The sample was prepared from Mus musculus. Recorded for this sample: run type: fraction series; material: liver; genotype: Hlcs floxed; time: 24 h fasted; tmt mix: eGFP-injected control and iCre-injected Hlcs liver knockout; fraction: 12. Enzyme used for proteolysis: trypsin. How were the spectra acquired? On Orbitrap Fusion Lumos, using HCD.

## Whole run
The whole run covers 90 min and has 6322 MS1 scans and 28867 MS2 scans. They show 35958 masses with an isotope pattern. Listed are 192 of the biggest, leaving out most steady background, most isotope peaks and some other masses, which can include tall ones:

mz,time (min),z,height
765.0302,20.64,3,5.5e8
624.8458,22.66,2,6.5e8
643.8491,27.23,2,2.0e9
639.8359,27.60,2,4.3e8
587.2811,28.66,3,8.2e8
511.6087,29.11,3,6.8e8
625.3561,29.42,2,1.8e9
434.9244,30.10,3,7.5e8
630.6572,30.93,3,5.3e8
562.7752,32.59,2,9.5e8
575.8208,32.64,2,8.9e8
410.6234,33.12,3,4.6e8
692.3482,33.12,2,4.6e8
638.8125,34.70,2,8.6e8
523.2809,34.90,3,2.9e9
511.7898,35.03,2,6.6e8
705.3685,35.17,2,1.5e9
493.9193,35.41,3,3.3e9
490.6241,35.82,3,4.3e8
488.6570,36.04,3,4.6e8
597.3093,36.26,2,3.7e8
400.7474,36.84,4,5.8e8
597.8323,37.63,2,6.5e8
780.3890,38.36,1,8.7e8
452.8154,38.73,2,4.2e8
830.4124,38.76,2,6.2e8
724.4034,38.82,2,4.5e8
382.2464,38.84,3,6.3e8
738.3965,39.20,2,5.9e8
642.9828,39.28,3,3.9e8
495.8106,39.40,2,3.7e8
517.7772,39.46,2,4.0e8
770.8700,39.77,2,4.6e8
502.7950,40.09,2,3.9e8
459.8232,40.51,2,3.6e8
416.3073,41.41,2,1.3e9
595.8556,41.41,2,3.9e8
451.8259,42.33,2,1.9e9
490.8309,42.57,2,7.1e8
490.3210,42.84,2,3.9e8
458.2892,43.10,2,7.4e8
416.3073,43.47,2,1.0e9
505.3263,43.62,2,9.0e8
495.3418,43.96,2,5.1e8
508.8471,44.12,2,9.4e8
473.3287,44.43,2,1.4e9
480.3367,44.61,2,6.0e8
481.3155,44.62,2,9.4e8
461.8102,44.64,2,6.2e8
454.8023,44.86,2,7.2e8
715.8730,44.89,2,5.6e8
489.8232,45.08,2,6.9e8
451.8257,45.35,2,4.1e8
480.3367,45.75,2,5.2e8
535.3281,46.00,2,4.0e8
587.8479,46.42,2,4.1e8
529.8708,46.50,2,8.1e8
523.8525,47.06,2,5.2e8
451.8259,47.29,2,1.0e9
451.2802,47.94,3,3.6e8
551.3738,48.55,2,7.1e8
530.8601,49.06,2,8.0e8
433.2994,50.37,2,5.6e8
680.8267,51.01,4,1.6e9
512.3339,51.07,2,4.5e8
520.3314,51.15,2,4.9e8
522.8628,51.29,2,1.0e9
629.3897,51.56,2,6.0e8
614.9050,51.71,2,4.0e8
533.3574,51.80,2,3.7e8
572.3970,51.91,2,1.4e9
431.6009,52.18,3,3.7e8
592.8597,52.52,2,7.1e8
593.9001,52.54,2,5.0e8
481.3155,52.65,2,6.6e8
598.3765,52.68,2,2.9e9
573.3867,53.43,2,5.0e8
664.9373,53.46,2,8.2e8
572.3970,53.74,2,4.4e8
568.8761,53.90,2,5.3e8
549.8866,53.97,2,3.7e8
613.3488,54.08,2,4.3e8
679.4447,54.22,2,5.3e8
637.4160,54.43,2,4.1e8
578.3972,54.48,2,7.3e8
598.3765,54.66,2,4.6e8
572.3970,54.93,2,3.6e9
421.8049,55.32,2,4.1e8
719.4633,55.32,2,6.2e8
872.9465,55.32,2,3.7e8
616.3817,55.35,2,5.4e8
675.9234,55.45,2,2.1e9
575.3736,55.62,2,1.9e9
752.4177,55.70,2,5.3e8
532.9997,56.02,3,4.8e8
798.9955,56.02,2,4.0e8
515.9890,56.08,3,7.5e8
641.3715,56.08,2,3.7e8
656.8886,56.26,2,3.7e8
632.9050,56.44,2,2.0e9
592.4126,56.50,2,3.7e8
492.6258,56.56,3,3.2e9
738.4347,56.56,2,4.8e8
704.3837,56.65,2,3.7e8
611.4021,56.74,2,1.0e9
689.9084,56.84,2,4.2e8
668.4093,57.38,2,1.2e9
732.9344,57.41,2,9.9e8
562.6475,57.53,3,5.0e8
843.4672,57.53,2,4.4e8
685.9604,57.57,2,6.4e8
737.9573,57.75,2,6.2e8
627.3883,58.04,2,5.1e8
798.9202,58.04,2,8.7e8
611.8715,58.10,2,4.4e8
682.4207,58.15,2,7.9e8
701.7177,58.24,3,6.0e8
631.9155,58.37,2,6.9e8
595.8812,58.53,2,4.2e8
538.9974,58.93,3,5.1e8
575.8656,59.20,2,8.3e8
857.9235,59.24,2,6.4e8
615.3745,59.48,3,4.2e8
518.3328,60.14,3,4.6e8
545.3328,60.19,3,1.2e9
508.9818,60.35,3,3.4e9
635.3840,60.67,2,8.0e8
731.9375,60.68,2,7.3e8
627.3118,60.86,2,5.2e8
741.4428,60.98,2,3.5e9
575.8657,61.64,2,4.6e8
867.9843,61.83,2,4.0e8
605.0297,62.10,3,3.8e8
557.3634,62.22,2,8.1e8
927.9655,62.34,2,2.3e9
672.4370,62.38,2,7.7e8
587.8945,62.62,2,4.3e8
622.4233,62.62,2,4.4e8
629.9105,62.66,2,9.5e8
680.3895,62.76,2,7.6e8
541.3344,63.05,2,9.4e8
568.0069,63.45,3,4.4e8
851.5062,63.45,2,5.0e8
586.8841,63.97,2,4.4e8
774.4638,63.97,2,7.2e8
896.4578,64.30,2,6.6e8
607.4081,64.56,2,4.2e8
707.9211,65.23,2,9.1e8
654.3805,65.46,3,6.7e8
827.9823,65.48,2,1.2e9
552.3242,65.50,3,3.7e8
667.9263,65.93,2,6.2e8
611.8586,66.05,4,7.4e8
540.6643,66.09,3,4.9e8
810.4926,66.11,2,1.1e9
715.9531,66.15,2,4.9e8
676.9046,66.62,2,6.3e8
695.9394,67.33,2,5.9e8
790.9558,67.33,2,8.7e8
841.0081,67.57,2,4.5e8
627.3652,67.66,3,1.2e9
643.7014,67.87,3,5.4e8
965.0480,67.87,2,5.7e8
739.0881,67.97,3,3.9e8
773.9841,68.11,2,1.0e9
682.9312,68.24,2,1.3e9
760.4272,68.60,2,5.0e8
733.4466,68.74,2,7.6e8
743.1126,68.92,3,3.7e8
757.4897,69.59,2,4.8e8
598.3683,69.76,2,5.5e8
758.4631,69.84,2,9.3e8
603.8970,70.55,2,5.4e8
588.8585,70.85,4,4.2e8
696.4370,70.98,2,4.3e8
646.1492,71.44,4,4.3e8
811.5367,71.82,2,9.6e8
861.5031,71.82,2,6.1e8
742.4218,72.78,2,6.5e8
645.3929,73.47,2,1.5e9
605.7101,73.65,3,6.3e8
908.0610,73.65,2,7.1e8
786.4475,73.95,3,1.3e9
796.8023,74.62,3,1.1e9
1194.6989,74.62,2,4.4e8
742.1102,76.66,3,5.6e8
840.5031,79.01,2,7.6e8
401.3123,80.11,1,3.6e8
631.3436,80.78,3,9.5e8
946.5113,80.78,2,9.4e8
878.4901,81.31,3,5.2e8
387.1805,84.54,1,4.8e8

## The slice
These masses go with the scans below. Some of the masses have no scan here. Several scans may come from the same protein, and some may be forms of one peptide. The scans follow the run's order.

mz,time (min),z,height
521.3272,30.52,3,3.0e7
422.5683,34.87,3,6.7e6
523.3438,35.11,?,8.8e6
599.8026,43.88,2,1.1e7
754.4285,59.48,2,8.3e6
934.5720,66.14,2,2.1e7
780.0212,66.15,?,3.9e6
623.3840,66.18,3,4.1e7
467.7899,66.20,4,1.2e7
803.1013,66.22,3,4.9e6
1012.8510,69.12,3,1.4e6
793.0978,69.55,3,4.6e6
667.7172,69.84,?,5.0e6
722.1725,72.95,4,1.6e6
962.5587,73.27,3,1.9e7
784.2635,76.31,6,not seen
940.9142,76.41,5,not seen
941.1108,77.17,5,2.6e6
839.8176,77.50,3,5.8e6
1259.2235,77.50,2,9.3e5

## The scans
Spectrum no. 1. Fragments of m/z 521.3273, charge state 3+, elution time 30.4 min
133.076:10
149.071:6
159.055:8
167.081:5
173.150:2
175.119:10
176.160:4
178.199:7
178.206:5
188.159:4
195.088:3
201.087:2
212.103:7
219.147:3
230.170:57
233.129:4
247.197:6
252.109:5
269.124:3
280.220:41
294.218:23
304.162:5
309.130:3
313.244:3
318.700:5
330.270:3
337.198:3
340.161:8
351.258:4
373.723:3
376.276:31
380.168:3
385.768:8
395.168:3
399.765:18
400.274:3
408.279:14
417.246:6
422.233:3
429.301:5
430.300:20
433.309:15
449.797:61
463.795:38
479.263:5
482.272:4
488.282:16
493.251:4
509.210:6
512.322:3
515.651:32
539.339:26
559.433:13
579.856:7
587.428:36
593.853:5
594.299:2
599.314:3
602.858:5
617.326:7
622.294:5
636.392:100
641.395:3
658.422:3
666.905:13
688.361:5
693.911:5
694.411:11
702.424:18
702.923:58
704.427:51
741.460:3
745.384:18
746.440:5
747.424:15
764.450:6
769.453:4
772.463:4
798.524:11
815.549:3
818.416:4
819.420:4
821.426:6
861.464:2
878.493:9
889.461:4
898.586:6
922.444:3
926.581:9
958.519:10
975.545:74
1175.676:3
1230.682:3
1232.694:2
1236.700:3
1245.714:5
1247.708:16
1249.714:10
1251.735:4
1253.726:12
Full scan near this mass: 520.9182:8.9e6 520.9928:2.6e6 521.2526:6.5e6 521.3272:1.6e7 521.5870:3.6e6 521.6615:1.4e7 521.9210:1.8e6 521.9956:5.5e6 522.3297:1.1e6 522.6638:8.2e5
Sequence: [TMT6plex]-K[TMT6plex]PNQPYK[TMT6plex], probability 99%
Protein: Long-chain-fatty-acid--CoA ligase 5 (Acsl5, Q8JZR0)
Peak annotations:
212.103 → int(PN)
230.170 → intact tag
294.218 → b1^2
318.700 → y3^2
340.161 → int(PNQ)
376.276 → y1
399.765 → b3^2
463.795 → b4^2
488.282 → y6^2
512.322 → b5^2
515.651 → precursor-NH3^3
539.339 → y2
559.433 → a1
587.428 → b1
593.853 → b6^2
636.392 → y3
746.440 → y4-H2O
747.424 → y4-NH3
764.450 → y4
798.524 → b3
861.464 → y5-NH3
878.493 → y5
898.586 → a4
926.581 → b4
958.519 → y6-NH3
975.545 → y6

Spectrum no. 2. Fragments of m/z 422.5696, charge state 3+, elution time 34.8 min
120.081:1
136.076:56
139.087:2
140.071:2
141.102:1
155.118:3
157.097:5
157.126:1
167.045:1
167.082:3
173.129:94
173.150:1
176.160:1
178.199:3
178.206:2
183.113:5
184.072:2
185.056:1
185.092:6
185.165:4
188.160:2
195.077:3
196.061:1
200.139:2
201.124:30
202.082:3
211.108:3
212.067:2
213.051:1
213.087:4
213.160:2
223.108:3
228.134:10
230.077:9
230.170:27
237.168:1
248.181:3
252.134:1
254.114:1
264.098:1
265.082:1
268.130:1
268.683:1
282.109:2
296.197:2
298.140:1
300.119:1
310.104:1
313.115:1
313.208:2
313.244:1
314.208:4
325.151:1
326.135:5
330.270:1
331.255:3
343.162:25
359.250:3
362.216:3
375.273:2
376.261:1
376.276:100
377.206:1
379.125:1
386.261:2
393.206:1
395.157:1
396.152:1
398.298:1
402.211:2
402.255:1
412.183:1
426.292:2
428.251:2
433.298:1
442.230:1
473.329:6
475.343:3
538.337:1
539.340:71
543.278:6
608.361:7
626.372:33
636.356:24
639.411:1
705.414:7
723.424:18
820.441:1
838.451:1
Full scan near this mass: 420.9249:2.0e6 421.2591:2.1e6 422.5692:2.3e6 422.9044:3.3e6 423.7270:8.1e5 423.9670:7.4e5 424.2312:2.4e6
Sequence: TVINDPSYK[TMT6plex], probability 99%
Protein: UDP-glucuronosyltransferase (Ugt2b1, Q8R084)
Peak annotations:
136.076 → immonium Y
157.097 → int(PS-CO)
167.082 → int(PS-H2O)
173.129 → a2
183.113 → b2-H2O
185.092 → int(PS)
185.165 → int(VI-CO)
200.139 → int(IN-CO)
201.124 → b2
202.082 → int(ND-CO)
213.087 → int(DP)
213.160 → int(VI)
228.134 → int(IN)
230.077 → int(ND)
230.170 → intact tag
282.109 → int(DPS-H2O)
296.197 → b3-H2O
300.119 → int(DPS)
314.208 → b3
343.162 → int(IND)
359.250 → y1-NH3
362.216 → y4^2
376.276 → y1
428.251 → b4
442.230 → int(VIND)
539.340 → y2
543.278 → b5
608.361 → y3-H2O
626.372 → y3
705.414 → y4-H2O
723.424 → y4
820.441 → y5-H2O
838.451 → y5

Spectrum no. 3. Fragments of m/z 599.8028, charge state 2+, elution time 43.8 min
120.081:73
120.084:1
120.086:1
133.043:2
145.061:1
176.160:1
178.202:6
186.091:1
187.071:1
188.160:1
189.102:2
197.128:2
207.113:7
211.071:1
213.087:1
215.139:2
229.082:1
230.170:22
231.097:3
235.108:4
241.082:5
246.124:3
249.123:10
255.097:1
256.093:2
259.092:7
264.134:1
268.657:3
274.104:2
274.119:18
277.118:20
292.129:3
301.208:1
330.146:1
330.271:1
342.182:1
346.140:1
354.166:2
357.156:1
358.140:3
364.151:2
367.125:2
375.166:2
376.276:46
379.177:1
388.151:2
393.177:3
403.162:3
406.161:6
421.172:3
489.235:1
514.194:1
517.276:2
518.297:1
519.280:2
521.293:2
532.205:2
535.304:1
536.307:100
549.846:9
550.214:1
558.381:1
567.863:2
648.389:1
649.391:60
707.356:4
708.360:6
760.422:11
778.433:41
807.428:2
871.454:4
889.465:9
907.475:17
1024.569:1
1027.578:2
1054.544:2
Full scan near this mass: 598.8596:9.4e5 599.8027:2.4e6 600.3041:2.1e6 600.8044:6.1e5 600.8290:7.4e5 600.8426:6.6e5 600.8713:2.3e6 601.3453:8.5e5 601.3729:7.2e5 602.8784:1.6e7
Sequence: GSFEELC[Carbamidomethyl]K[TMT6plex], probability 99%
Protein: Long-chain-fatty-acid--CoA ligase 5 (Acsl5, Q8JZR0)
Peak annotations:
120.081 → immonium F
133.043 → immonium C(cam)
145.061 → b2
207.113 → int(SF-CO)
230.170 → intact tag
231.097 → int(EE-CO)
235.108 → int(SF)
241.082 → int(EE-H2O)
249.123 → int(FE-CO)
259.092 → int(EE)
264.134 → a3
274.119 → b3-H2O
277.118 → int(FE)
292.129 → b3
346.140 → int(SFE-H2O)
364.151 → int(SFE)
376.276 → y1
388.151 → int(FEE-H2O)
393.177 → a4
403.162 → b4-H2O
406.161 → int(FEE)
421.172 → b4
518.297 → y2-H2O
519.280 → y2-NH3
532.205 → b5-H2O
536.307 → y2
550.214 → b5
649.391 → y3
760.422 → y4-H2O
778.433 → y4
889.465 → y5-H2O
907.475 → y5
1054.544 → y6

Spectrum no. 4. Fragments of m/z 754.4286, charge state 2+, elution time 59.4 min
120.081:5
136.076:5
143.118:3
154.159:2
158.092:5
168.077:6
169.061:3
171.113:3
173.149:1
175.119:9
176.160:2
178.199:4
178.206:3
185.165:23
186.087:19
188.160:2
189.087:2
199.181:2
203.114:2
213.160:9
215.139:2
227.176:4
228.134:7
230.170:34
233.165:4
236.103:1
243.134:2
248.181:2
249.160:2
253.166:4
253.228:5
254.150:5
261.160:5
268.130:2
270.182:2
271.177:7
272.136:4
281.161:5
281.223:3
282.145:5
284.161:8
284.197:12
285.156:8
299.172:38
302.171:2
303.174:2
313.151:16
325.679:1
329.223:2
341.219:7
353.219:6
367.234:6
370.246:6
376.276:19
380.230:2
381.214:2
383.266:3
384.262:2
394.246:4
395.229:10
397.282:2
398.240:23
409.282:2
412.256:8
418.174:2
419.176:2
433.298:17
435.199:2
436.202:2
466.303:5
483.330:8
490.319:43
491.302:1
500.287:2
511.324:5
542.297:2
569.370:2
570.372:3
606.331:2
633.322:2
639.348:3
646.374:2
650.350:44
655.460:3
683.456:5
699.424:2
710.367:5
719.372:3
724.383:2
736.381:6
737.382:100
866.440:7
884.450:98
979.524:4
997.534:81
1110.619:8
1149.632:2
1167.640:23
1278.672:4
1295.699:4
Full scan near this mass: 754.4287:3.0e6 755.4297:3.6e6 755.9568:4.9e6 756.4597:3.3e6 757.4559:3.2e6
Sequence: LVQGILFSC[Carbamidomethyl]GGK[TMT6plex], probability 99%
Protein: Long-chain-fatty-acid--CoA ligase 5 (Acsl5, Q8JZR0)
Peak annotations:
120.081 → immonium F
143.118 → int(GI-CO)
158.092 → int(QG-CO)
171.113 → int(GI)
185.165 → a2
186.087 → int(QG)
199.181 → int(IL-CO)
213.160 → b2
227.176 → int(IL)
228.134 → int(VQ)
230.170 → intact tag
233.165 → int(LF-CO)
261.160 → int(LF)
284.197 → int(GIL)
285.156 → int(VQG)
299.172 → int(QGI)
341.219 → b3
370.246 → a4
376.276 → y1
380.230 → b4-H2O
381.214 → b4-NH3
398.240 → b4
412.256 → int(QGIL)
433.298 → y2
483.330 → a5
490.319 → y3
511.324 → b5
633.322 → y4-NH3
639.348 → y10-H2O^2
650.350 → y4
719.372 → y5-H2O
737.382 → y5
866.440 → y6-H2O
884.450 → y6
979.524 → y7-H2O
997.534 → y7
1110.619 → y8
1149.632 → y9-H2O
1167.640 → y9
1278.672 → y10-NH3
1295.699 → y10

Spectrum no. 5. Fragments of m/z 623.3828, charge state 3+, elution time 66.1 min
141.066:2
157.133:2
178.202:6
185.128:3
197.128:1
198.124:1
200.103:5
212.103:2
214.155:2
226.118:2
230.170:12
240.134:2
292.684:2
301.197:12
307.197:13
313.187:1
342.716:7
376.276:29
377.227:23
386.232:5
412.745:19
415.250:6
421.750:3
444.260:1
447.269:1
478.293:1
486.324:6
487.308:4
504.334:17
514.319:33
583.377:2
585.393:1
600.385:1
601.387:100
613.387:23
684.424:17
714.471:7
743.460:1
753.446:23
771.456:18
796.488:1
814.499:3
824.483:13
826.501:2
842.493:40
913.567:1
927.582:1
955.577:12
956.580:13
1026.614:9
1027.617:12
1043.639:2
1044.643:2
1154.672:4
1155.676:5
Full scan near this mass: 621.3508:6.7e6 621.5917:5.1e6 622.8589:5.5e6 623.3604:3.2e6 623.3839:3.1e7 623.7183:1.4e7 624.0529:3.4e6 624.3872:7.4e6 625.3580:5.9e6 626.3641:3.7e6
Sequence: [TMT6plex]-ANVVASALAQIPQK[TMT6plex], probability 99%
Protein: UDP-glucuronosyltransferase (Ugt2b1, Q8R084)
Peak annotations:
157.133 → int(AL-CO)
185.128 → int(AL)
198.124 → int(PQ-CO)
200.103 → int(AQ)
226.118 → int(PQ)
230.170 → intact tag
292.684 → y3-NH3^2
301.197 → y3^2
313.187 → int(NVV)
376.276 → y1
415.250 → b2
486.324 → a3
487.308 → y2-NH3
504.334 → y2
514.319 → b3
583.377 → y3-H2O
585.393 → a4
601.387 → y3
613.387 → b4
684.424 → b5
714.471 → y4
743.460 → a6
753.446 → b6-H2O
771.456 → b6
814.499 → a7
824.483 → b7-H2O
842.493 → b7
913.567 → y6
927.582 → a8
955.577 → b8
956.580 → b8+i
1026.614 → b9
1027.617 → b9+i
1154.672 → b10
1155.676 → b10+i

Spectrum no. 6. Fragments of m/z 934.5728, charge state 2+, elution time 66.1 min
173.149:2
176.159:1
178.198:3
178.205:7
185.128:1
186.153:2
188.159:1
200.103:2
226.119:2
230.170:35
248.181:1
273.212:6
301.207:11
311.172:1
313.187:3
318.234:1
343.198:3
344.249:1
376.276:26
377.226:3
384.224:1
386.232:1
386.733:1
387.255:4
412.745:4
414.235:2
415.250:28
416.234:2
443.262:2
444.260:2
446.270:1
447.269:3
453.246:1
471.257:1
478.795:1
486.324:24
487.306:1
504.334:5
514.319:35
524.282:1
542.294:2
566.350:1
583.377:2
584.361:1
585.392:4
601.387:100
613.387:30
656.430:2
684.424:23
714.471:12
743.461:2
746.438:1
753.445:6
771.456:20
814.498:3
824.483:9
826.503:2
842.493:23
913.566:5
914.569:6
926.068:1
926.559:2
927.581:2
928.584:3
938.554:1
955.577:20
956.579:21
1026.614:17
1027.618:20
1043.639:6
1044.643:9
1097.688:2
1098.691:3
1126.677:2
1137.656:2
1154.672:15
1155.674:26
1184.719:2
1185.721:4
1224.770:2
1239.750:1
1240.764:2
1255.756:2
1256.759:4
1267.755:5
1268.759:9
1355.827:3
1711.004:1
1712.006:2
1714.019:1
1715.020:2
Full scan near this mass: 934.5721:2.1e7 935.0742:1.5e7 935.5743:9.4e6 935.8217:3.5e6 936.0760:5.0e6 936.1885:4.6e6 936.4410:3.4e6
The same neutral mass as scan 5, in a different charge state and at about the same time. Recurring here: that scan's b8, b9, b10, y1, y2, y3, y4 and y6.
Sequence: [TMT6plex]-ANVVASALAQIPQK[TMT6plex], probability 99%
Protein: UDP-glucuronosyltransferase (Ugt2b1, Q8R084)
Peak annotations:
185.128 → int(AL)
200.103 → int(AQ)
226.119 → int(PQ)
230.170 → intact tag
273.212 → a1
301.207 → b1
313.187 → int(NVV)
343.198 → int(ASAL)
376.276 → y1
384.224 → int(NVVA)
387.255 → a2
415.250 → b2
486.324 → a3
487.306 → y2-NH3
504.334 → y2
514.319 → b3
583.377 → y3-H2O
584.361 → y3-NH3
585.392 → a4
601.387 → y3
613.387 → b4
656.430 → a5
684.424 → b5
714.471 → y4
743.461 → a6
753.445 → b6-H2O
771.456 → b6
814.498 → a7
824.483 → b7-H2O
842.493 → b7
913.566 → y6
914.569 → y6+i
927.581 → a8
938.554 → b8-NH3
955.577 → b8
956.579 → b8+i
1026.614 → b9
1027.618 → b9+i
1097.688 → y8
1126.677 → a10
1137.656 → b10-NH3
1154.672 → b10
1184.719 → y9
1255.756 → y10
1267.755 → b11

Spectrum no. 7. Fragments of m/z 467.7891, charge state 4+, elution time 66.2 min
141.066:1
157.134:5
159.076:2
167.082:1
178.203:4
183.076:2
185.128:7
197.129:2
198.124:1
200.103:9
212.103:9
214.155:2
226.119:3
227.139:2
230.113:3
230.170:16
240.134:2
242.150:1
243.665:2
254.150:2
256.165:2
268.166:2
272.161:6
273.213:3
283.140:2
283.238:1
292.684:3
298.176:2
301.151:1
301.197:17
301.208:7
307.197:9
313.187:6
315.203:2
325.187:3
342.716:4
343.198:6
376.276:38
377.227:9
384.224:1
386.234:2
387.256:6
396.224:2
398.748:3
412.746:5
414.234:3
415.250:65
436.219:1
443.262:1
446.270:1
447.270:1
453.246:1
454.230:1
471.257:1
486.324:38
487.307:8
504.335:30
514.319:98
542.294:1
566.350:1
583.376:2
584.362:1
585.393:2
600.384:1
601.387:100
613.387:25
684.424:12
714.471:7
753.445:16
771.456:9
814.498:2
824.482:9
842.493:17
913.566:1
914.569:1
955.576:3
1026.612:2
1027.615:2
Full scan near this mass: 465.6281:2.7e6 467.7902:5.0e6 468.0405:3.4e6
Same neutral mass as scan 5, in a different charge state and at about the same time. The peaks in common include that scan's b8, b9, y1, y2, y3, y3^2, y4 and y6.
Sequence: [TMT6plex]-ANVVASALAQIPQK[TMT6plex], probability 99%
Protein: UDP-glucuronosyltransferase (Ugt2b1, Q8R084)
Peak annotations:
141.066 → int(AS-H2O)
157.134 → int(AL-CO)
159.076 → int(AS)
185.128 → int(AL)
198.124 → int(PQ-CO)
200.103 → int(AQ)
212.103 → int(ASA-H2O)
214.155 → int(QI-CO)
226.119 → int(PQ)
230.113 → int(ASA)
230.170 → intact tag
242.150 → int(QI)
254.150 → int(SAL-H2O)
256.165 → int(ALA)
272.161 → int(SAL)
273.213 → a1
292.684 → y3-NH3^2
301.197 → y3^2
301.208 → b1
313.187 → int(NVV)
343.198 → int(ASAL)
376.276 → y1
384.224 → int(NVVA)
387.256 → a2
415.250 → b2
486.324 → a3
487.307 → y2-NH3
504.335 → y2
514.319 → b3
583.376 → y3-H2O
584.362 → y3-NH3
585.393 → a4
601.387 → y3
613.387 → b4
684.424 → b5
714.471 → y4
753.445 → b6-H2O
771.456 → b6
814.498 → a7
824.482 → b7-H2O
842.493 → b7
913.566 → y6
914.569 → y6+i
955.576 → b8
1026.612 → b9

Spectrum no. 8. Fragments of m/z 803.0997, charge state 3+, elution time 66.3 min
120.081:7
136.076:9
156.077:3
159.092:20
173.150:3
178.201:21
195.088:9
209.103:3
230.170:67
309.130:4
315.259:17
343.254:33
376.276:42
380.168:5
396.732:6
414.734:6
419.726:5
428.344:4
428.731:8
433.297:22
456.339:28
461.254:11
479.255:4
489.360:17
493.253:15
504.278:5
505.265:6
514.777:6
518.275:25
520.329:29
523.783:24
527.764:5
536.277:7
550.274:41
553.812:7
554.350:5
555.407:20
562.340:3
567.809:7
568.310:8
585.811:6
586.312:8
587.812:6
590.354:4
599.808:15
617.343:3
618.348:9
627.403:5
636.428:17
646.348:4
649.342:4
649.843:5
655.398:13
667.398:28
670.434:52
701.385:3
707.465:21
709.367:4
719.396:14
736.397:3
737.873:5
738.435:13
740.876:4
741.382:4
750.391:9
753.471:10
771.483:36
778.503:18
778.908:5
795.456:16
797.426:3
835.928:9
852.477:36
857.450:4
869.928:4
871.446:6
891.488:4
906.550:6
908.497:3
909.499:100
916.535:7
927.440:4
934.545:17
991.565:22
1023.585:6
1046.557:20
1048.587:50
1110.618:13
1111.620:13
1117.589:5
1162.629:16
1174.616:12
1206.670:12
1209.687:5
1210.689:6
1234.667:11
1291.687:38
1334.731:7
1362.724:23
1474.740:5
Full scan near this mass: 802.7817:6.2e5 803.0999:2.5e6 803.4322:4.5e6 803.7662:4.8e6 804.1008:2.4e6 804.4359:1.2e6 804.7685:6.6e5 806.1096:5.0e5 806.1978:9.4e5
Sequence: [TMT6plex]-GAM[Oxidation]LTHENVVSNMAAFLK[TMT6plex], probability 99%
Protein: Long-chain-fatty-acid--CoA ligase 5 (Acsl5, Q8JZR0)
Peak annotations:
120.081 → immonium F
230.170 → intact tag
376.276 → y1
419.726 → b6-H2O^2
428.731 → b6^2
489.360 → y2
493.253 → b7^2
505.265 → b3
550.274 → b8^2
554.350 → b4-CH4SO
590.354 → a4
599.808 → b9^2
618.348 → b4
636.428 → y3
649.342 → b10^2
649.843 → b10^2+i
655.398 → b5-CH4SO
701.385 → b5-H2O
707.465 → y4
719.396 → b5
740.876 → b12-H2O^2
741.382 → b12-H2O^2+i
778.503 → y5
797.426 → precursor-NH3^3
1023.585 → y7
1110.618 → y8
1111.620 → y8+i
1209.687 → y9
1210.689 → y9+i
Probable co-eluting peptide: [TMT6plex]-IIVDTYGGWGAHGGGAFSGK[TMT6plex] [z=3] - y2 433.297, b2 456.339, y3 520.329, b3 555.407, y4 667.398, b4 670.434, y5 738.435, b5 771.483, y6 795.456, y7 852.477, y8 909.499, b6 934.545, b7 991.565, y9 1046.557, b8 1048.587, y10 1117.589, y11 1174.616, b9 1234.667, b10 1291.687, b11 1362.724, y14 1474.740

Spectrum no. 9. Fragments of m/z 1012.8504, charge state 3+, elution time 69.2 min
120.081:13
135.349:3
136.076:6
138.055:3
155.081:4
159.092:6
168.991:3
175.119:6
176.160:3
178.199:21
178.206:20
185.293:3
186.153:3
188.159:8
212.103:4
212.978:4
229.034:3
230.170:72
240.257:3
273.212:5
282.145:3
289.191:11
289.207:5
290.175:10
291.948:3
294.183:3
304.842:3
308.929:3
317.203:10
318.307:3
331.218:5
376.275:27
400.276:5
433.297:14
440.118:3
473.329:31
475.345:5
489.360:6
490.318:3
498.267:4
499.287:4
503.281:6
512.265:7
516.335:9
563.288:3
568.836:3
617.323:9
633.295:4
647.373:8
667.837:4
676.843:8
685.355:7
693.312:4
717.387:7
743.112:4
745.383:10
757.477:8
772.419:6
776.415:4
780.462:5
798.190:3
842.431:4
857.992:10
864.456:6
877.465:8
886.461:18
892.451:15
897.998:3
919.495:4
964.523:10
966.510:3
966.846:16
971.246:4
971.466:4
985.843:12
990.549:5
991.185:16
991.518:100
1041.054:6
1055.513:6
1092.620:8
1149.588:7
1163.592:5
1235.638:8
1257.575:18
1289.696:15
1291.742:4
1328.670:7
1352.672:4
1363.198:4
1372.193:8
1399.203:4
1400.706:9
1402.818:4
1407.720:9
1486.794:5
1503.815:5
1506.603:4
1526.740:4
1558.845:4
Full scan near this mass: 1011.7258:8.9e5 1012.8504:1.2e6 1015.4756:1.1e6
Sequence: [TMT6plex]-SWNQFYSDVLGRPTTLTEM[Oxidation]MGK[TMT6plex] picked at isotope +1, probability 60%; else [TMT6plex]-SWNQFYSDVLGRPTTLTEMM[Oxidation]GK[TMT6plex] picked at isotope +1, probability 35%
Protein: UDP-glucuronosyltransferase (Ugt2b1, Q8R084)
Peak annotations for the leading candidate:
120.081 → immonium F
136.076 → immonium Y
159.092 → immonium W
230.170 → intact tag
289.207 → a1
317.203 → b1
376.275 → y1
433.297 → y2
503.281 → b2
617.323 → b3
647.373 → y4-CH4SO
717.387 → a4
745.383 → b4
776.415 → y5-CH4SO
864.456 → a5
877.465 → y6-CH4SO
892.451 → b5
990.549 → y7-CH4SO
991.185 → precursor-CH4SO^3
991.518 → precursor-CH4SO^3+i
1055.513 → b6
1257.575 → b8
1289.696 → y10-CH4SO
1526.740 → b11

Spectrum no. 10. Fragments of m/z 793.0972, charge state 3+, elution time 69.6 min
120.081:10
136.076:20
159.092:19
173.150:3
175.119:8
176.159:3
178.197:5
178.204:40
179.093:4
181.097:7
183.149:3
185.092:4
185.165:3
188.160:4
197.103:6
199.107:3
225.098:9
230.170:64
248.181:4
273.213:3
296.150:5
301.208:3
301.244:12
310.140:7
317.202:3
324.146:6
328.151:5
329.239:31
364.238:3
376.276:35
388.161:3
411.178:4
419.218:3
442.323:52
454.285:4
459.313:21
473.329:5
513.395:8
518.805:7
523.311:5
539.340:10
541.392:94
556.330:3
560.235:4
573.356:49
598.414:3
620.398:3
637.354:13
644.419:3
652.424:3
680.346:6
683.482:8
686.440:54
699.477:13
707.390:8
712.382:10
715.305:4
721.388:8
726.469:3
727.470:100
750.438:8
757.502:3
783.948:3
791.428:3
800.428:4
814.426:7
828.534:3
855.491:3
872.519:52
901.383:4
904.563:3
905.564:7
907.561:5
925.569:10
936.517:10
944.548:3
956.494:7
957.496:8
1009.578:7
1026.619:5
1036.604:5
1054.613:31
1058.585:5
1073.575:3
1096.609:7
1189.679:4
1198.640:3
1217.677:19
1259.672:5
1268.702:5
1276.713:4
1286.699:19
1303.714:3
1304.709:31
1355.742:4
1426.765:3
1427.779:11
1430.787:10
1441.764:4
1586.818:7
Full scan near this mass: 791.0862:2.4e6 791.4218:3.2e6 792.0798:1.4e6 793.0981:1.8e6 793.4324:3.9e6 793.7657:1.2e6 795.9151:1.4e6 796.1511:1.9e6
Sequence: [TMT6plex]-VLVWPTEYSHWINM[Oxidation]K[TMT6plex], probability 99%
Protein: UDP-glucuronosyltransferase (Ugt2b1, Q8R084)
Peak annotations:
136.076 → immonium Y
159.092 → immonium W
181.097 → int(PT-H2O)
197.103 → int(SH-CO)
199.107 → int(PT)
225.098 → int(SH)
230.170 → intact tag
296.150 → int(HW-CO)
301.244 → a1
310.140 → int(PTE-H2O)
324.146 → int(HW)
328.151 → int(PTE)
329.239 → b1
376.276 → y1
388.161 → int(YSH)
411.178 → int(SHW)
442.323 → b2
459.313 → y2-CH4SO
513.395 → a3
523.311 → y2
541.392 → b3
573.356 → y3-CH4SO
637.354 → y3
686.440 → y4-CH4SO
699.477 → a4
712.382 → b10-H2O^2
715.305 → int(PTEYSH)
721.388 → b10^2
727.470 → b4
750.438 → y4
814.426 → b11^2
872.519 → y5-CH4SO
907.561 → b6-H2O
925.569 → b6
936.517 → y5
1009.578 → y6-CH4SO
1026.619 → a7
1036.604 → b7-H2O
1054.613 → b7
1073.575 → y6
1096.609 → y7-CH4SO
1189.679 → a8
1217.677 → b8
1259.672 → y8-CH4SO
1276.713 → a9
1286.699 → b9-H2O
1304.709 → b9
1441.764 → b10
1586.818 → y11-CH4SO

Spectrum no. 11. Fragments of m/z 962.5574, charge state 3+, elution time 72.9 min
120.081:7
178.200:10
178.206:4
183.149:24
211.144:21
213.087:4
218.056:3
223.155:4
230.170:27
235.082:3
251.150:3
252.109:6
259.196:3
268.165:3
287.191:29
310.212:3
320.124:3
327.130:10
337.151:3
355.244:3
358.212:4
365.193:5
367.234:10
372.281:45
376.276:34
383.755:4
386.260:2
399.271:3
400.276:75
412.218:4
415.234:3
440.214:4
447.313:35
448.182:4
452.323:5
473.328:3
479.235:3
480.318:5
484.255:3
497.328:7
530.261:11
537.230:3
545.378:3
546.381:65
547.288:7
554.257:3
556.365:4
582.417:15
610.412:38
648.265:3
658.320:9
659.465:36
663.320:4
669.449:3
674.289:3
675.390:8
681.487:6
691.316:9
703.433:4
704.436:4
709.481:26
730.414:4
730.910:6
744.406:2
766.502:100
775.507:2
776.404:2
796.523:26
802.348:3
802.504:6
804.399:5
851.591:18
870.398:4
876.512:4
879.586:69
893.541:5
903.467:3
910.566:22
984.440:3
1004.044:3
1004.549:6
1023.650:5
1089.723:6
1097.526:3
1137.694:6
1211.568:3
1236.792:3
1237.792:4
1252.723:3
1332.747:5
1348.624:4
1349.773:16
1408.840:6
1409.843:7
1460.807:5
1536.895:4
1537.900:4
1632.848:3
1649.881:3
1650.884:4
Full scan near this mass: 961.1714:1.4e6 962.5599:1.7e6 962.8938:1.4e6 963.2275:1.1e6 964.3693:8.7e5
Sequence: [TMT6plex]-GIPIVGIPLFGDQPDNINHIVAK[TMT6plex], probability 99%
Protein: UDP-glucuronosyltransferase (Ugt2b1, Q8R084)
Peak annotations:
120.081 → immonium F
183.149 → int(IP-CO)
211.144 → int(IP)
213.087 → int(PD)
223.155 → int(HI-CO)
230.170 → intact tag
251.150 → int(HI)
252.109 → int(NH)
259.196 → a1
268.165 → int(GIP)
287.191 → b1
310.212 → int(PIV)
320.124 → int(FGD)
327.130 → int(PDN)
358.212 → int(PLF)
365.193 → int(INH)
367.234 → int(PIVG)
372.281 → a2
376.276 → y1
400.276 → b2
415.234 → int(PLFG)
440.214 → int(PDNI)
447.313 → y2
448.182 → int(FGDQ)
479.235 → int(NINH)
480.318 → int(PIVGI)
497.328 → b3
530.261 → int(PLFGD)
546.381 → y3
554.257 → int(PDNIN)
582.417 → a4
610.412 → b4
658.320 → int(PLFGDQ)
659.465 → y4
675.390 → y10^2
681.487 → a5
691.316 → int(PDNINH)
709.481 → b5
730.414 → y11-H2O^2
730.910 → y11-NH3^2
766.502 → b6
796.523 → y5
851.591 → a7
879.586 → b7
893.541 → y6-NH3
910.566 → y6
1004.044 → y16^2
1004.549 → y16^2+i
1023.650 → y7
1089.723 → b9
1137.694 → y8
1236.792 → b10
1237.792 → b10+i
1252.723 → y9
1332.747 → y10-NH3
1349.773 → y10
1408.840 → b12
1409.843 → b12+i
1460.807 → y11-NH3
1536.895 → b13
1537.900 → b13+i
1632.848 → y13-NH3
1649.881 → y13
1650.884 → y13+i

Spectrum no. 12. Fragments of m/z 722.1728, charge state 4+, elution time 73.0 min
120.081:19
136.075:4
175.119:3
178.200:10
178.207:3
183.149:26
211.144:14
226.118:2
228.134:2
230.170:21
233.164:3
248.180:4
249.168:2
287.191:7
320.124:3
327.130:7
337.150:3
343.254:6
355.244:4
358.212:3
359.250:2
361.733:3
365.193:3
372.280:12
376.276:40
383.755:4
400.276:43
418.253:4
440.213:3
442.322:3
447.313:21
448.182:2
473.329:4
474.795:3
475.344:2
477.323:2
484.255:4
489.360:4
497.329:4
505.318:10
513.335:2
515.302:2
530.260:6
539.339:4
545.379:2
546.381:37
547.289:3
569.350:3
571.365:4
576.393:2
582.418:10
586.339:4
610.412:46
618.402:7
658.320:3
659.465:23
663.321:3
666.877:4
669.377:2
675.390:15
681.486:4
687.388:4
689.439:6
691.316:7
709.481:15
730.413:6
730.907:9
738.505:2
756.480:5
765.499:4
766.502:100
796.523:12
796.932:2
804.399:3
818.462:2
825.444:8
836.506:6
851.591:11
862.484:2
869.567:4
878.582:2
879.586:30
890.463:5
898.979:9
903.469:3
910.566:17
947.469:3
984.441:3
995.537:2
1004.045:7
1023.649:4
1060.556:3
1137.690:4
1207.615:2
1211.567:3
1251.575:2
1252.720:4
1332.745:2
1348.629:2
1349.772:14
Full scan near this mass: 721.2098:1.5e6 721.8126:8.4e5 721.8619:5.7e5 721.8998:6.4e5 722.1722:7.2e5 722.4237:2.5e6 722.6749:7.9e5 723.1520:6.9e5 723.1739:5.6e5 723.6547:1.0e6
The same neutral mass as scan 11, at another charge and at about the same time. The peaks in common include scan 11's y5, y6, y7, y8, y9, y10, y10^2 and y16^2.
Sequence: [TMT6plex]-GIPIVGIPLFGDQPDNINHIVAK[TMT6plex], probability 99%
Protein: UDP-glucuronosyltransferase (Ugt2b1, Q8R084)
Peak annotations:
120.081 → immonium F
183.149 → int(IP-CO)
211.144 → int(IP)
226.118 → int(QP)
228.134 → int(NI)
230.170 → intact tag
287.191 → b1
320.124 → int(FGD)
327.130 → int(PDN)
358.212 → int(PLF)
359.250 → y1-NH3
365.193 → int(INH)
372.280 → a2
376.276 → y1
400.276 → b2
440.213 → int(PDNI)
447.313 → y2
448.182 → int(FGDQ)
497.329 → b3
530.260 → int(PLFGD)
546.381 → y3
569.350 → y8^2
582.418 → a4
610.412 → b4
658.320 → int(PLFGDQ)
659.465 → y4
666.877 → y10-NH3^2
675.390 → y10^2
681.486 → a5
691.316 → int(PDNINH)
709.481 → b5
730.413 → y11-H2O^2
730.907 → y11-NH3^2
738.505 → a6
766.502 → b6
796.523 → y5
796.932 → y12^2
825.444 → y13^2
851.591 → a7
879.586 → b7
890.463 → y14-NH3^2
898.979 → y14^2
910.566 → y6
995.537 → y16-NH3^2
1004.045 → y16^2
1023.649 → y7
1137.690 → y8
1252.720 → y9
1332.745 → y10-NH3
1349.772 → y10

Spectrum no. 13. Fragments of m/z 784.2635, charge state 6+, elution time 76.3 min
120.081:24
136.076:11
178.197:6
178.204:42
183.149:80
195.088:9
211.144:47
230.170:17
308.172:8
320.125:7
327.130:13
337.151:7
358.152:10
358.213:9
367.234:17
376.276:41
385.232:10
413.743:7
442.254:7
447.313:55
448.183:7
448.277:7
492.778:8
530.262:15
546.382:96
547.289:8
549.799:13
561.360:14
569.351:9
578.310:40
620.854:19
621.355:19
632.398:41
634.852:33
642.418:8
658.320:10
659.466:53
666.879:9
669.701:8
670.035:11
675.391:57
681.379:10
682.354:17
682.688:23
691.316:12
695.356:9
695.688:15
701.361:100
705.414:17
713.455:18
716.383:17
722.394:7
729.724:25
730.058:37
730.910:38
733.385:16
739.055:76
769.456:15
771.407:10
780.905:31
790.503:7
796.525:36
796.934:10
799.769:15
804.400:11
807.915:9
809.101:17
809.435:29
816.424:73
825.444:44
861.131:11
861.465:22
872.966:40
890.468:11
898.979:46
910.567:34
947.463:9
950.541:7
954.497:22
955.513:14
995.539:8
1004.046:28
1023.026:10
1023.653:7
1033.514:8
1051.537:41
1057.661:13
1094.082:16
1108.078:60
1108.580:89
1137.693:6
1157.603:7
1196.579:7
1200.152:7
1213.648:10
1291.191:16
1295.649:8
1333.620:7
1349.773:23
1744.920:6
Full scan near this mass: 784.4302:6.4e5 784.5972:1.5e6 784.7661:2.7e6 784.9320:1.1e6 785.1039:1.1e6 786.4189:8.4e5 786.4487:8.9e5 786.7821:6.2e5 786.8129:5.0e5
Compared with scan 12, this peptide measures about 1814.88 Da heavier. The peaks in common include that scan's y8, y8^2, y10, y10^2, y12^2, y13^2, y14^2 and y16^2.
Sequence: [TMT6plex]-AFIAHGGTNGIYEAIYHGIPIVGIPLFGDQPDNINHIVAK[TMT6plex], probability 99%
Protein: UDP-glucuronosyltransferase (Ugt2b1, Q8R084)
Peak annotations:
120.081 → immonium F
136.076 → immonium Y
183.149 → int(IP-CO)
195.088 → int(HG)
211.144 → int(IP)
230.170 → intact tag
308.172 → int(HGI)
320.125 → int(FGD)
327.130 → int(PDN)
358.152 → int(YHG)
358.213 → int(PLF)
367.234 → int(PIVG)
376.276 → y1
385.232 → b5^2
413.743 → b6^2
442.254 → b7^2
447.313 → y2
448.183 → int(FGDQ)
448.277 → b2
492.778 → b8^2
530.262 → int(PLFGD)
546.382 → y3
549.799 → b9^2
561.360 → b3
569.351 → y8^2
578.310 → b10^2
632.398 → b4
634.852 → b11^2
658.320 → int(PLFGDQ)
659.466 → y4
666.879 → y10-NH3^2
669.701 → y16^3
670.035 → y16^3+i
675.391 → y10^2
682.354 → b17^3
682.688 → b17^3+i
691.316 → int(PDNINH)
701.361 → b18^3
716.383 → b12^2
730.910 → y11-NH3^2
739.055 → b19^3
769.456 → b5
771.407 → b20^3
780.905 → b13^2
796.525 → y5
796.934 → y12^2
807.915 → b14-NH3^2
809.101 → b21^3
809.435 → b21^3+i
816.424 → b14^2
825.444 → y13^2
861.131 → b23^3
861.465 → b23^3+i
872.966 → b15^2
890.468 → y14-NH3^2
898.979 → y14^2
910.567 → y6
954.497 → b16^2
955.513 → y15^2
995.539 → y16-NH3^2
1004.046 → y16^2
1023.026 → b17^2
1023.653 → y7
1051.537 → b18^2
1108.078 → b19^2
1108.580 → b19^2+i
1137.693 → y8
1291.191 → b23^2
1349.773 → y10
1744.920 → b15

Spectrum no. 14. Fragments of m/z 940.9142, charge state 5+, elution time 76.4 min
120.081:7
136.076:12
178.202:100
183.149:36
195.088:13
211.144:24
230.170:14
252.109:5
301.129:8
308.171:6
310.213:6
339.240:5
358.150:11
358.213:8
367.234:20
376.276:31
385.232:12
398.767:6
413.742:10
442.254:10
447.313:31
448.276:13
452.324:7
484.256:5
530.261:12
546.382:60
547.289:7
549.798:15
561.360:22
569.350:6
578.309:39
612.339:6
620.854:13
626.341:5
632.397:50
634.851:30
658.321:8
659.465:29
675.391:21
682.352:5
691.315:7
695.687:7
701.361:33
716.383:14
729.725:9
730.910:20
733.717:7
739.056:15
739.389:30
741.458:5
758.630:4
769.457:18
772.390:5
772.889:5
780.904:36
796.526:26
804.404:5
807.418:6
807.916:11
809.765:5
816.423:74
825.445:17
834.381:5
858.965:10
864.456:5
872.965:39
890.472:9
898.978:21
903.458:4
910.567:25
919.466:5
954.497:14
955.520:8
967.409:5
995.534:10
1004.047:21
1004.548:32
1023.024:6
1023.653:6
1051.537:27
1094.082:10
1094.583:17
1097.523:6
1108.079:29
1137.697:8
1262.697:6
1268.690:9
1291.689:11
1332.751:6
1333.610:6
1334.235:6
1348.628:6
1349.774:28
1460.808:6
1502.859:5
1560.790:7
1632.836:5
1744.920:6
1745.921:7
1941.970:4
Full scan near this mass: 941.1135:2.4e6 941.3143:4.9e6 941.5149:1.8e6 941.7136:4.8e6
Same neutral mass as scan 13, in a different charge state and at about the same time. Recurring here: that scan's y8, y8^2, y10, y10^2, y13^2, y14^2, y15^2 and y16^2.
Sequence: [TMT6plex]-AFIAHGGTNGIYEAIYHGIPIVGIPLFGDQPDNINHIVAK[TMT6plex], probability 99%
Protein: UDP-glucuronosyltransferase (Ugt2b1, Q8R084)
Peak annotations:
120.081 → immonium F
136.076 → immonium Y
183.149 → int(IP-CO)
195.088 → int(HG)
211.144 → int(IP)
230.170 → intact tag
252.109 → int(NH)
301.129 → int(YH)
308.171 → int(HGI)
310.213 → int(PIV)
358.150 → int(YHG)
358.213 → int(PLF)
367.234 → int(PIVG)
376.276 → y1
385.232 → b5^2
398.767 → y5^2
413.742 → b6^2
442.254 → b7^2
447.313 → y2
448.276 → b2
530.261 → int(PLFGD)
546.382 → y3
549.798 → b9^2
561.360 → b3
569.350 → y8^2
578.309 → b10^2
626.341 → b11-NH3^2
632.397 → b4
634.851 → b11^2
658.321 → int(PLFGDQ)
659.465 → y4
675.391 → y10^2
682.352 → b17^3
691.315 → int(PDNINH)
701.361 → b18^3
716.383 → b12^2
730.910 → y11-NH3^2
739.056 → b19^3
739.389 → b19^3+i
741.458 → a5
769.457 → b5
772.390 → b13-NH3^2
772.889 → b13-NH3^2+i
780.904 → b13^2
796.526 → y5
807.418 → b14-H2O^2
807.916 → b14-NH3^2
816.423 → b14^2
825.445 → y13^2
864.456 → b15-NH3^2
872.965 → b15^2
890.472 → y14-NH3^2
898.978 → y14^2
910.567 → y6
954.497 → b16^2
955.520 → y15^2
995.534 → y16-NH3^2
1004.047 → y16^2
1004.548 → y16^2+i
1023.024 → b17^2
1023.653 → y7
1051.537 → b18^2
1108.079 → b19^2
1137.697 → y8
1268.690 → b11
1332.751 → y10-NH3
1349.774 → y10
1460.808 → y11-NH3
1560.790 → b13
1744.920 → b15
1745.921 → b15+i

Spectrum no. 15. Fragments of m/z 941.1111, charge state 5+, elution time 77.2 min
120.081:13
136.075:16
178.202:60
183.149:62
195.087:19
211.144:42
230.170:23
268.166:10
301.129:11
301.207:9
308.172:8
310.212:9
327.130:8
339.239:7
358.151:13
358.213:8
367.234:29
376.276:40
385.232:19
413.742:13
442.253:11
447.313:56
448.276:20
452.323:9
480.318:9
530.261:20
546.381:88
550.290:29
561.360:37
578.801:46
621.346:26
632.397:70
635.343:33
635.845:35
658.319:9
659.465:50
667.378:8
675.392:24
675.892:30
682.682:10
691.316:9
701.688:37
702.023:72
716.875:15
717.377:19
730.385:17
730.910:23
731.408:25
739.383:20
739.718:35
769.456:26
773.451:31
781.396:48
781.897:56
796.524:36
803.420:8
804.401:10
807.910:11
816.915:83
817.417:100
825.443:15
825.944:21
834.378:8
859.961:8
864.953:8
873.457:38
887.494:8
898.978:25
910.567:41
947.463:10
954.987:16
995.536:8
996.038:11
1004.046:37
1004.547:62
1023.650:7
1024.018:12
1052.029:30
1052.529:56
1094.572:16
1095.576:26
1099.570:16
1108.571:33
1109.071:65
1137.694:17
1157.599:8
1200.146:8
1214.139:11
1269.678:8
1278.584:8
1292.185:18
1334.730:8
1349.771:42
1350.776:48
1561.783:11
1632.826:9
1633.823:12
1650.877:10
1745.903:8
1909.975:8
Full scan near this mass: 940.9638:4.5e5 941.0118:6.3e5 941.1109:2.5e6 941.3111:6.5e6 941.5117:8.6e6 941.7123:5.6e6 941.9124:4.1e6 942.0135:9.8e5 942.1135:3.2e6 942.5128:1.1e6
Relative to scan 13, the neutral mass is about 0.98 Da heavier. The peaks in common include that scan's y6, y7, y8, y10, y10^2, y13^2, y14^2 and y16^2. Shifted by that mass, divided by the ion's charge: that scan's b9^2 to 550.290, b10^2 to 578.801, b11^2 to 635.343, b12^2 to 716.875, b13^2 to 781.396.
Sequence: [TMT6plex]-AFIAHGGTN[Deamidated]GIYEAIYHGIPIVGIPLFGDQPDNINHIVAK[TMT6plex], probability 98%
Protein: UDP-glucuronosyltransferase (Ugt2b1, Q8R084)
Peak annotations:
120.081 → immonium F
136.075 → immonium Y
183.149 → int(IP-CO)
195.087 → int(HG)
211.144 → int(IP)
230.170 → intact tag
268.166 → int(GIP)
301.129 → int(YH)
301.207 → b1
308.172 → int(HGI)
310.212 → int(PIV)
327.130 → int(PDN)
358.151 → int(YHG)
358.213 → int(PLF)
367.234 → int(PIVG)
376.276 → y1
385.232 → b5^2
413.742 → b6^2
442.253 → b7^2
447.313 → y2
448.276 → b2
480.318 → int(PIVGI)
530.261 → int(PLFGD)
546.381 → y3
550.290 → b9^2
561.360 → b3
578.801 → b10^2
632.397 → b4
635.343 → b11^2
635.845 → b11^2+i
658.319 → int(PLFGDQ)
659.465 → y4
675.392 → y10^2
675.892 → y10^2+i
682.682 → b17^3
691.316 → int(PDNINH)
701.688 → b18^3
702.023 → b18^3+i
716.875 → b12^2
717.377 → b12^2+i
730.910 → y11-NH3^2
731.408 → y11-NH3^2+i
739.383 → b19^3
739.718 → b19^3+i
769.456 → b5
781.396 → b13^2
781.897 → b13^2+i
796.524 → y5
807.910 → b14-H2O^2
816.915 → b14^2
817.417 → b14^2+i
825.443 → y13^2
825.944 → y13^2+i
873.457 → b15^2
898.978 → y14^2
910.567 → y6
954.987 → b16^2
995.536 → y16-NH3^2
996.038 → y16-NH3^2+i
1004.046 → y16^2
1004.547 → y16^2+i
1023.650 → y7
1052.029 → b18^2
1052.529 → b18^2+i
1099.570 → b9
1108.571 → b19^2
1109.071 → b19^2+i
1137.694 → y8
1269.678 → b11
1349.771 → y10
1350.776 → y10+i
1561.783 → b13
1632.826 → b14
1633.823 → b14+i
1745.903 → b15

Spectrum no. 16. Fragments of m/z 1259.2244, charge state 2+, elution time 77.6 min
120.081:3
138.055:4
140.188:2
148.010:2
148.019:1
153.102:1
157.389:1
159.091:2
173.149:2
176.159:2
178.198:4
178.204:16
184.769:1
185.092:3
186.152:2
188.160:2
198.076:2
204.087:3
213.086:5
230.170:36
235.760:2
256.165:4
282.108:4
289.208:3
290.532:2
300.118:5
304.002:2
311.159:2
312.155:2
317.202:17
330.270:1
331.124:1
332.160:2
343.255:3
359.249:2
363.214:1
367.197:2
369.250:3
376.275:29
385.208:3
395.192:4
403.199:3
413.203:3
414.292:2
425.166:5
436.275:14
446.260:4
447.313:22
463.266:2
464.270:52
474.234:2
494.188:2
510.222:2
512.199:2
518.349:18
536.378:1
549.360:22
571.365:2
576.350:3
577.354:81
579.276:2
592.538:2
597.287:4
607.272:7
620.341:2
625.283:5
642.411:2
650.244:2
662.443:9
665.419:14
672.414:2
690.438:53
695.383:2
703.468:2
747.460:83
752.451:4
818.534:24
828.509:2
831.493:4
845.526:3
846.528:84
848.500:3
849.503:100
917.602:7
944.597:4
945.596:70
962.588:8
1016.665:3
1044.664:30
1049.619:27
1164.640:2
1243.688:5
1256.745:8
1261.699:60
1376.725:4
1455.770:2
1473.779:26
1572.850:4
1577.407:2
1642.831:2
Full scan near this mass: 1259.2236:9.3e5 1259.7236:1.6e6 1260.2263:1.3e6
Sequence: [TMT6plex]-SFLIGVVVPDPDSLPSFAAK[TMT6plex], probability 99%
Protein: Long-chain-fatty-acid--CoA ligase 5 (Acsl5, Q8JZR0)
Peak annotations:
120.081 → immonium F
185.092 → int(PS)
213.086 → int(PD)
230.170 → intact tag
256.165 → int(GVV)
282.108 → int(PDS-H2O)
289.208 → a1
300.118 → int(PDS)
312.155 → int(VPD)
317.202 → b1
332.160 → int(PSF)
359.249 → y1-NH3
369.250 → int(IGVV)
376.275 → y1
385.208 → int(SLPS)
403.199 → int(PSFA)
413.203 → int(PDSL)
425.166 → int(PDPD)
436.275 → a2
446.260 → b2-H2O
447.313 → y2
464.270 → b2
474.234 → int(PSFAA)
512.199 → int(PDPDS)
518.349 → y3
549.360 → a3
577.354 → b3
597.287 → int(PDSLPS)
625.283 → int(PDPDSL)
662.443 → a4
665.419 → y4
690.438 → b4
747.460 → b5
752.451 → y5
818.534 → a6
831.493 → y6-H2O
846.528 → b6
849.503 → y6
917.602 → a7
945.596 → b7
962.588 → y7
1016.665 → a8
1044.664 → b8
1049.619 → y8
1164.640 → y9
1243.688 → y10-H2O
1256.745 → b10
1261.699 → y10
1376.725 → y11
1455.770 → y12-H2O
1473.779 → y12
1572.850 → y13

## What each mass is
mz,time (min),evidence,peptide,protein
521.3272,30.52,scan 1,[TMT6plex]-K[TMT6plex]PNQPYK[TMT6plex],Acsl5
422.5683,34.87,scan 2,TVINDPSYK[TMT6plex],Ugt2b1
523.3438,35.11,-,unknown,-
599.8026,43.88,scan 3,GSFEELC[Carbamidomethyl]K[TMT6plex],Acsl5
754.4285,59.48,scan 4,LVQGILFSC[Carbamidomethyl]GGK[TMT6plex],Acsl5
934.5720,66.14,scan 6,[TMT6plex]-ANVVASALAQIPQK[TMT6plex],Ugt2b1
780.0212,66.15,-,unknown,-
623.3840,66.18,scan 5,[TMT6plex]-ANVVASALAQIPQK[TMT6plex],Ugt2b1
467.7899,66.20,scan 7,[TMT6plex]-ANVVASALAQIPQK[TMT6plex],Ugt2b1
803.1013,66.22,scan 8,[TMT6plex]-GAM[Oxidation]LTHENVVSNMAAFLK[TMT6plex],Acsl5
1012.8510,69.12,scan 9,[TMT6plex]-SWNQFYSDVLGRPTTLTEM[Oxidation]MGK[TMT6plex] picked at isotope +1 (site uncertain),Ugt2b1
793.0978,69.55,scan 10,[TMT6plex]-VLVWPTEYSHWINM[Oxidation]K[TMT6plex],Ugt2b1
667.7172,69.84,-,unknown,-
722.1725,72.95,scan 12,[TMT6plex]-GIPIVGIPLFGDQPDNINHIVAK[TMT6plex],Ugt2b1
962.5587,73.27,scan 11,[TMT6plex]-GIPIVGIPLFGDQPDNINHIVAK[TMT6plex],Ugt2b1
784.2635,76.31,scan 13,[TMT6plex]-AFIAHGGTNGIYEAIYHGIPIVGIPLFGDQPDNINHIVAK[TMT6plex],Ugt2b1
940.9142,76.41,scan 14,[TMT6plex]-AFIAHGGTNGIYEAIYHGIPIVGIPLFGDQPDNINHIVAK[TMT6plex],Ugt2b1
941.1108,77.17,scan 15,[TMT6plex]-AFIAHGGTN[Deamidated]GIYEAIYHGIPIVGIPLFGDQPDNINHIVAK[TMT6plex],Ugt2b1
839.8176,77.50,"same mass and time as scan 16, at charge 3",[TMT6plex]-SFLIGVVVPDPDSLPSFAAK[TMT6plex],Acsl5
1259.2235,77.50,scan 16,[TMT6plex]-SFLIGVVVPDPDSLPSFAAK[TMT6plex],Acsl5

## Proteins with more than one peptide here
- Scans 1, 3, 4, 8 and 16: 5 peptides of Long-chain-fatty-acid--CoA ligase 5 (Acsl5, Q8JZR0). These scans cover residues 98-104, 270-287, 314-325, 580-599 and 604-611 of its 683 residues.
- Scans 2, 5, 6, 7, 9, 10, 11, 12, 13, 14 and 15: 6 peptides of UDP-glucuronosyltransferase (Ugt2b1, Q8R084). These scans cover residues 26-40, 232-253, 322-335, 371-410 and 432-440 of its 529 residues.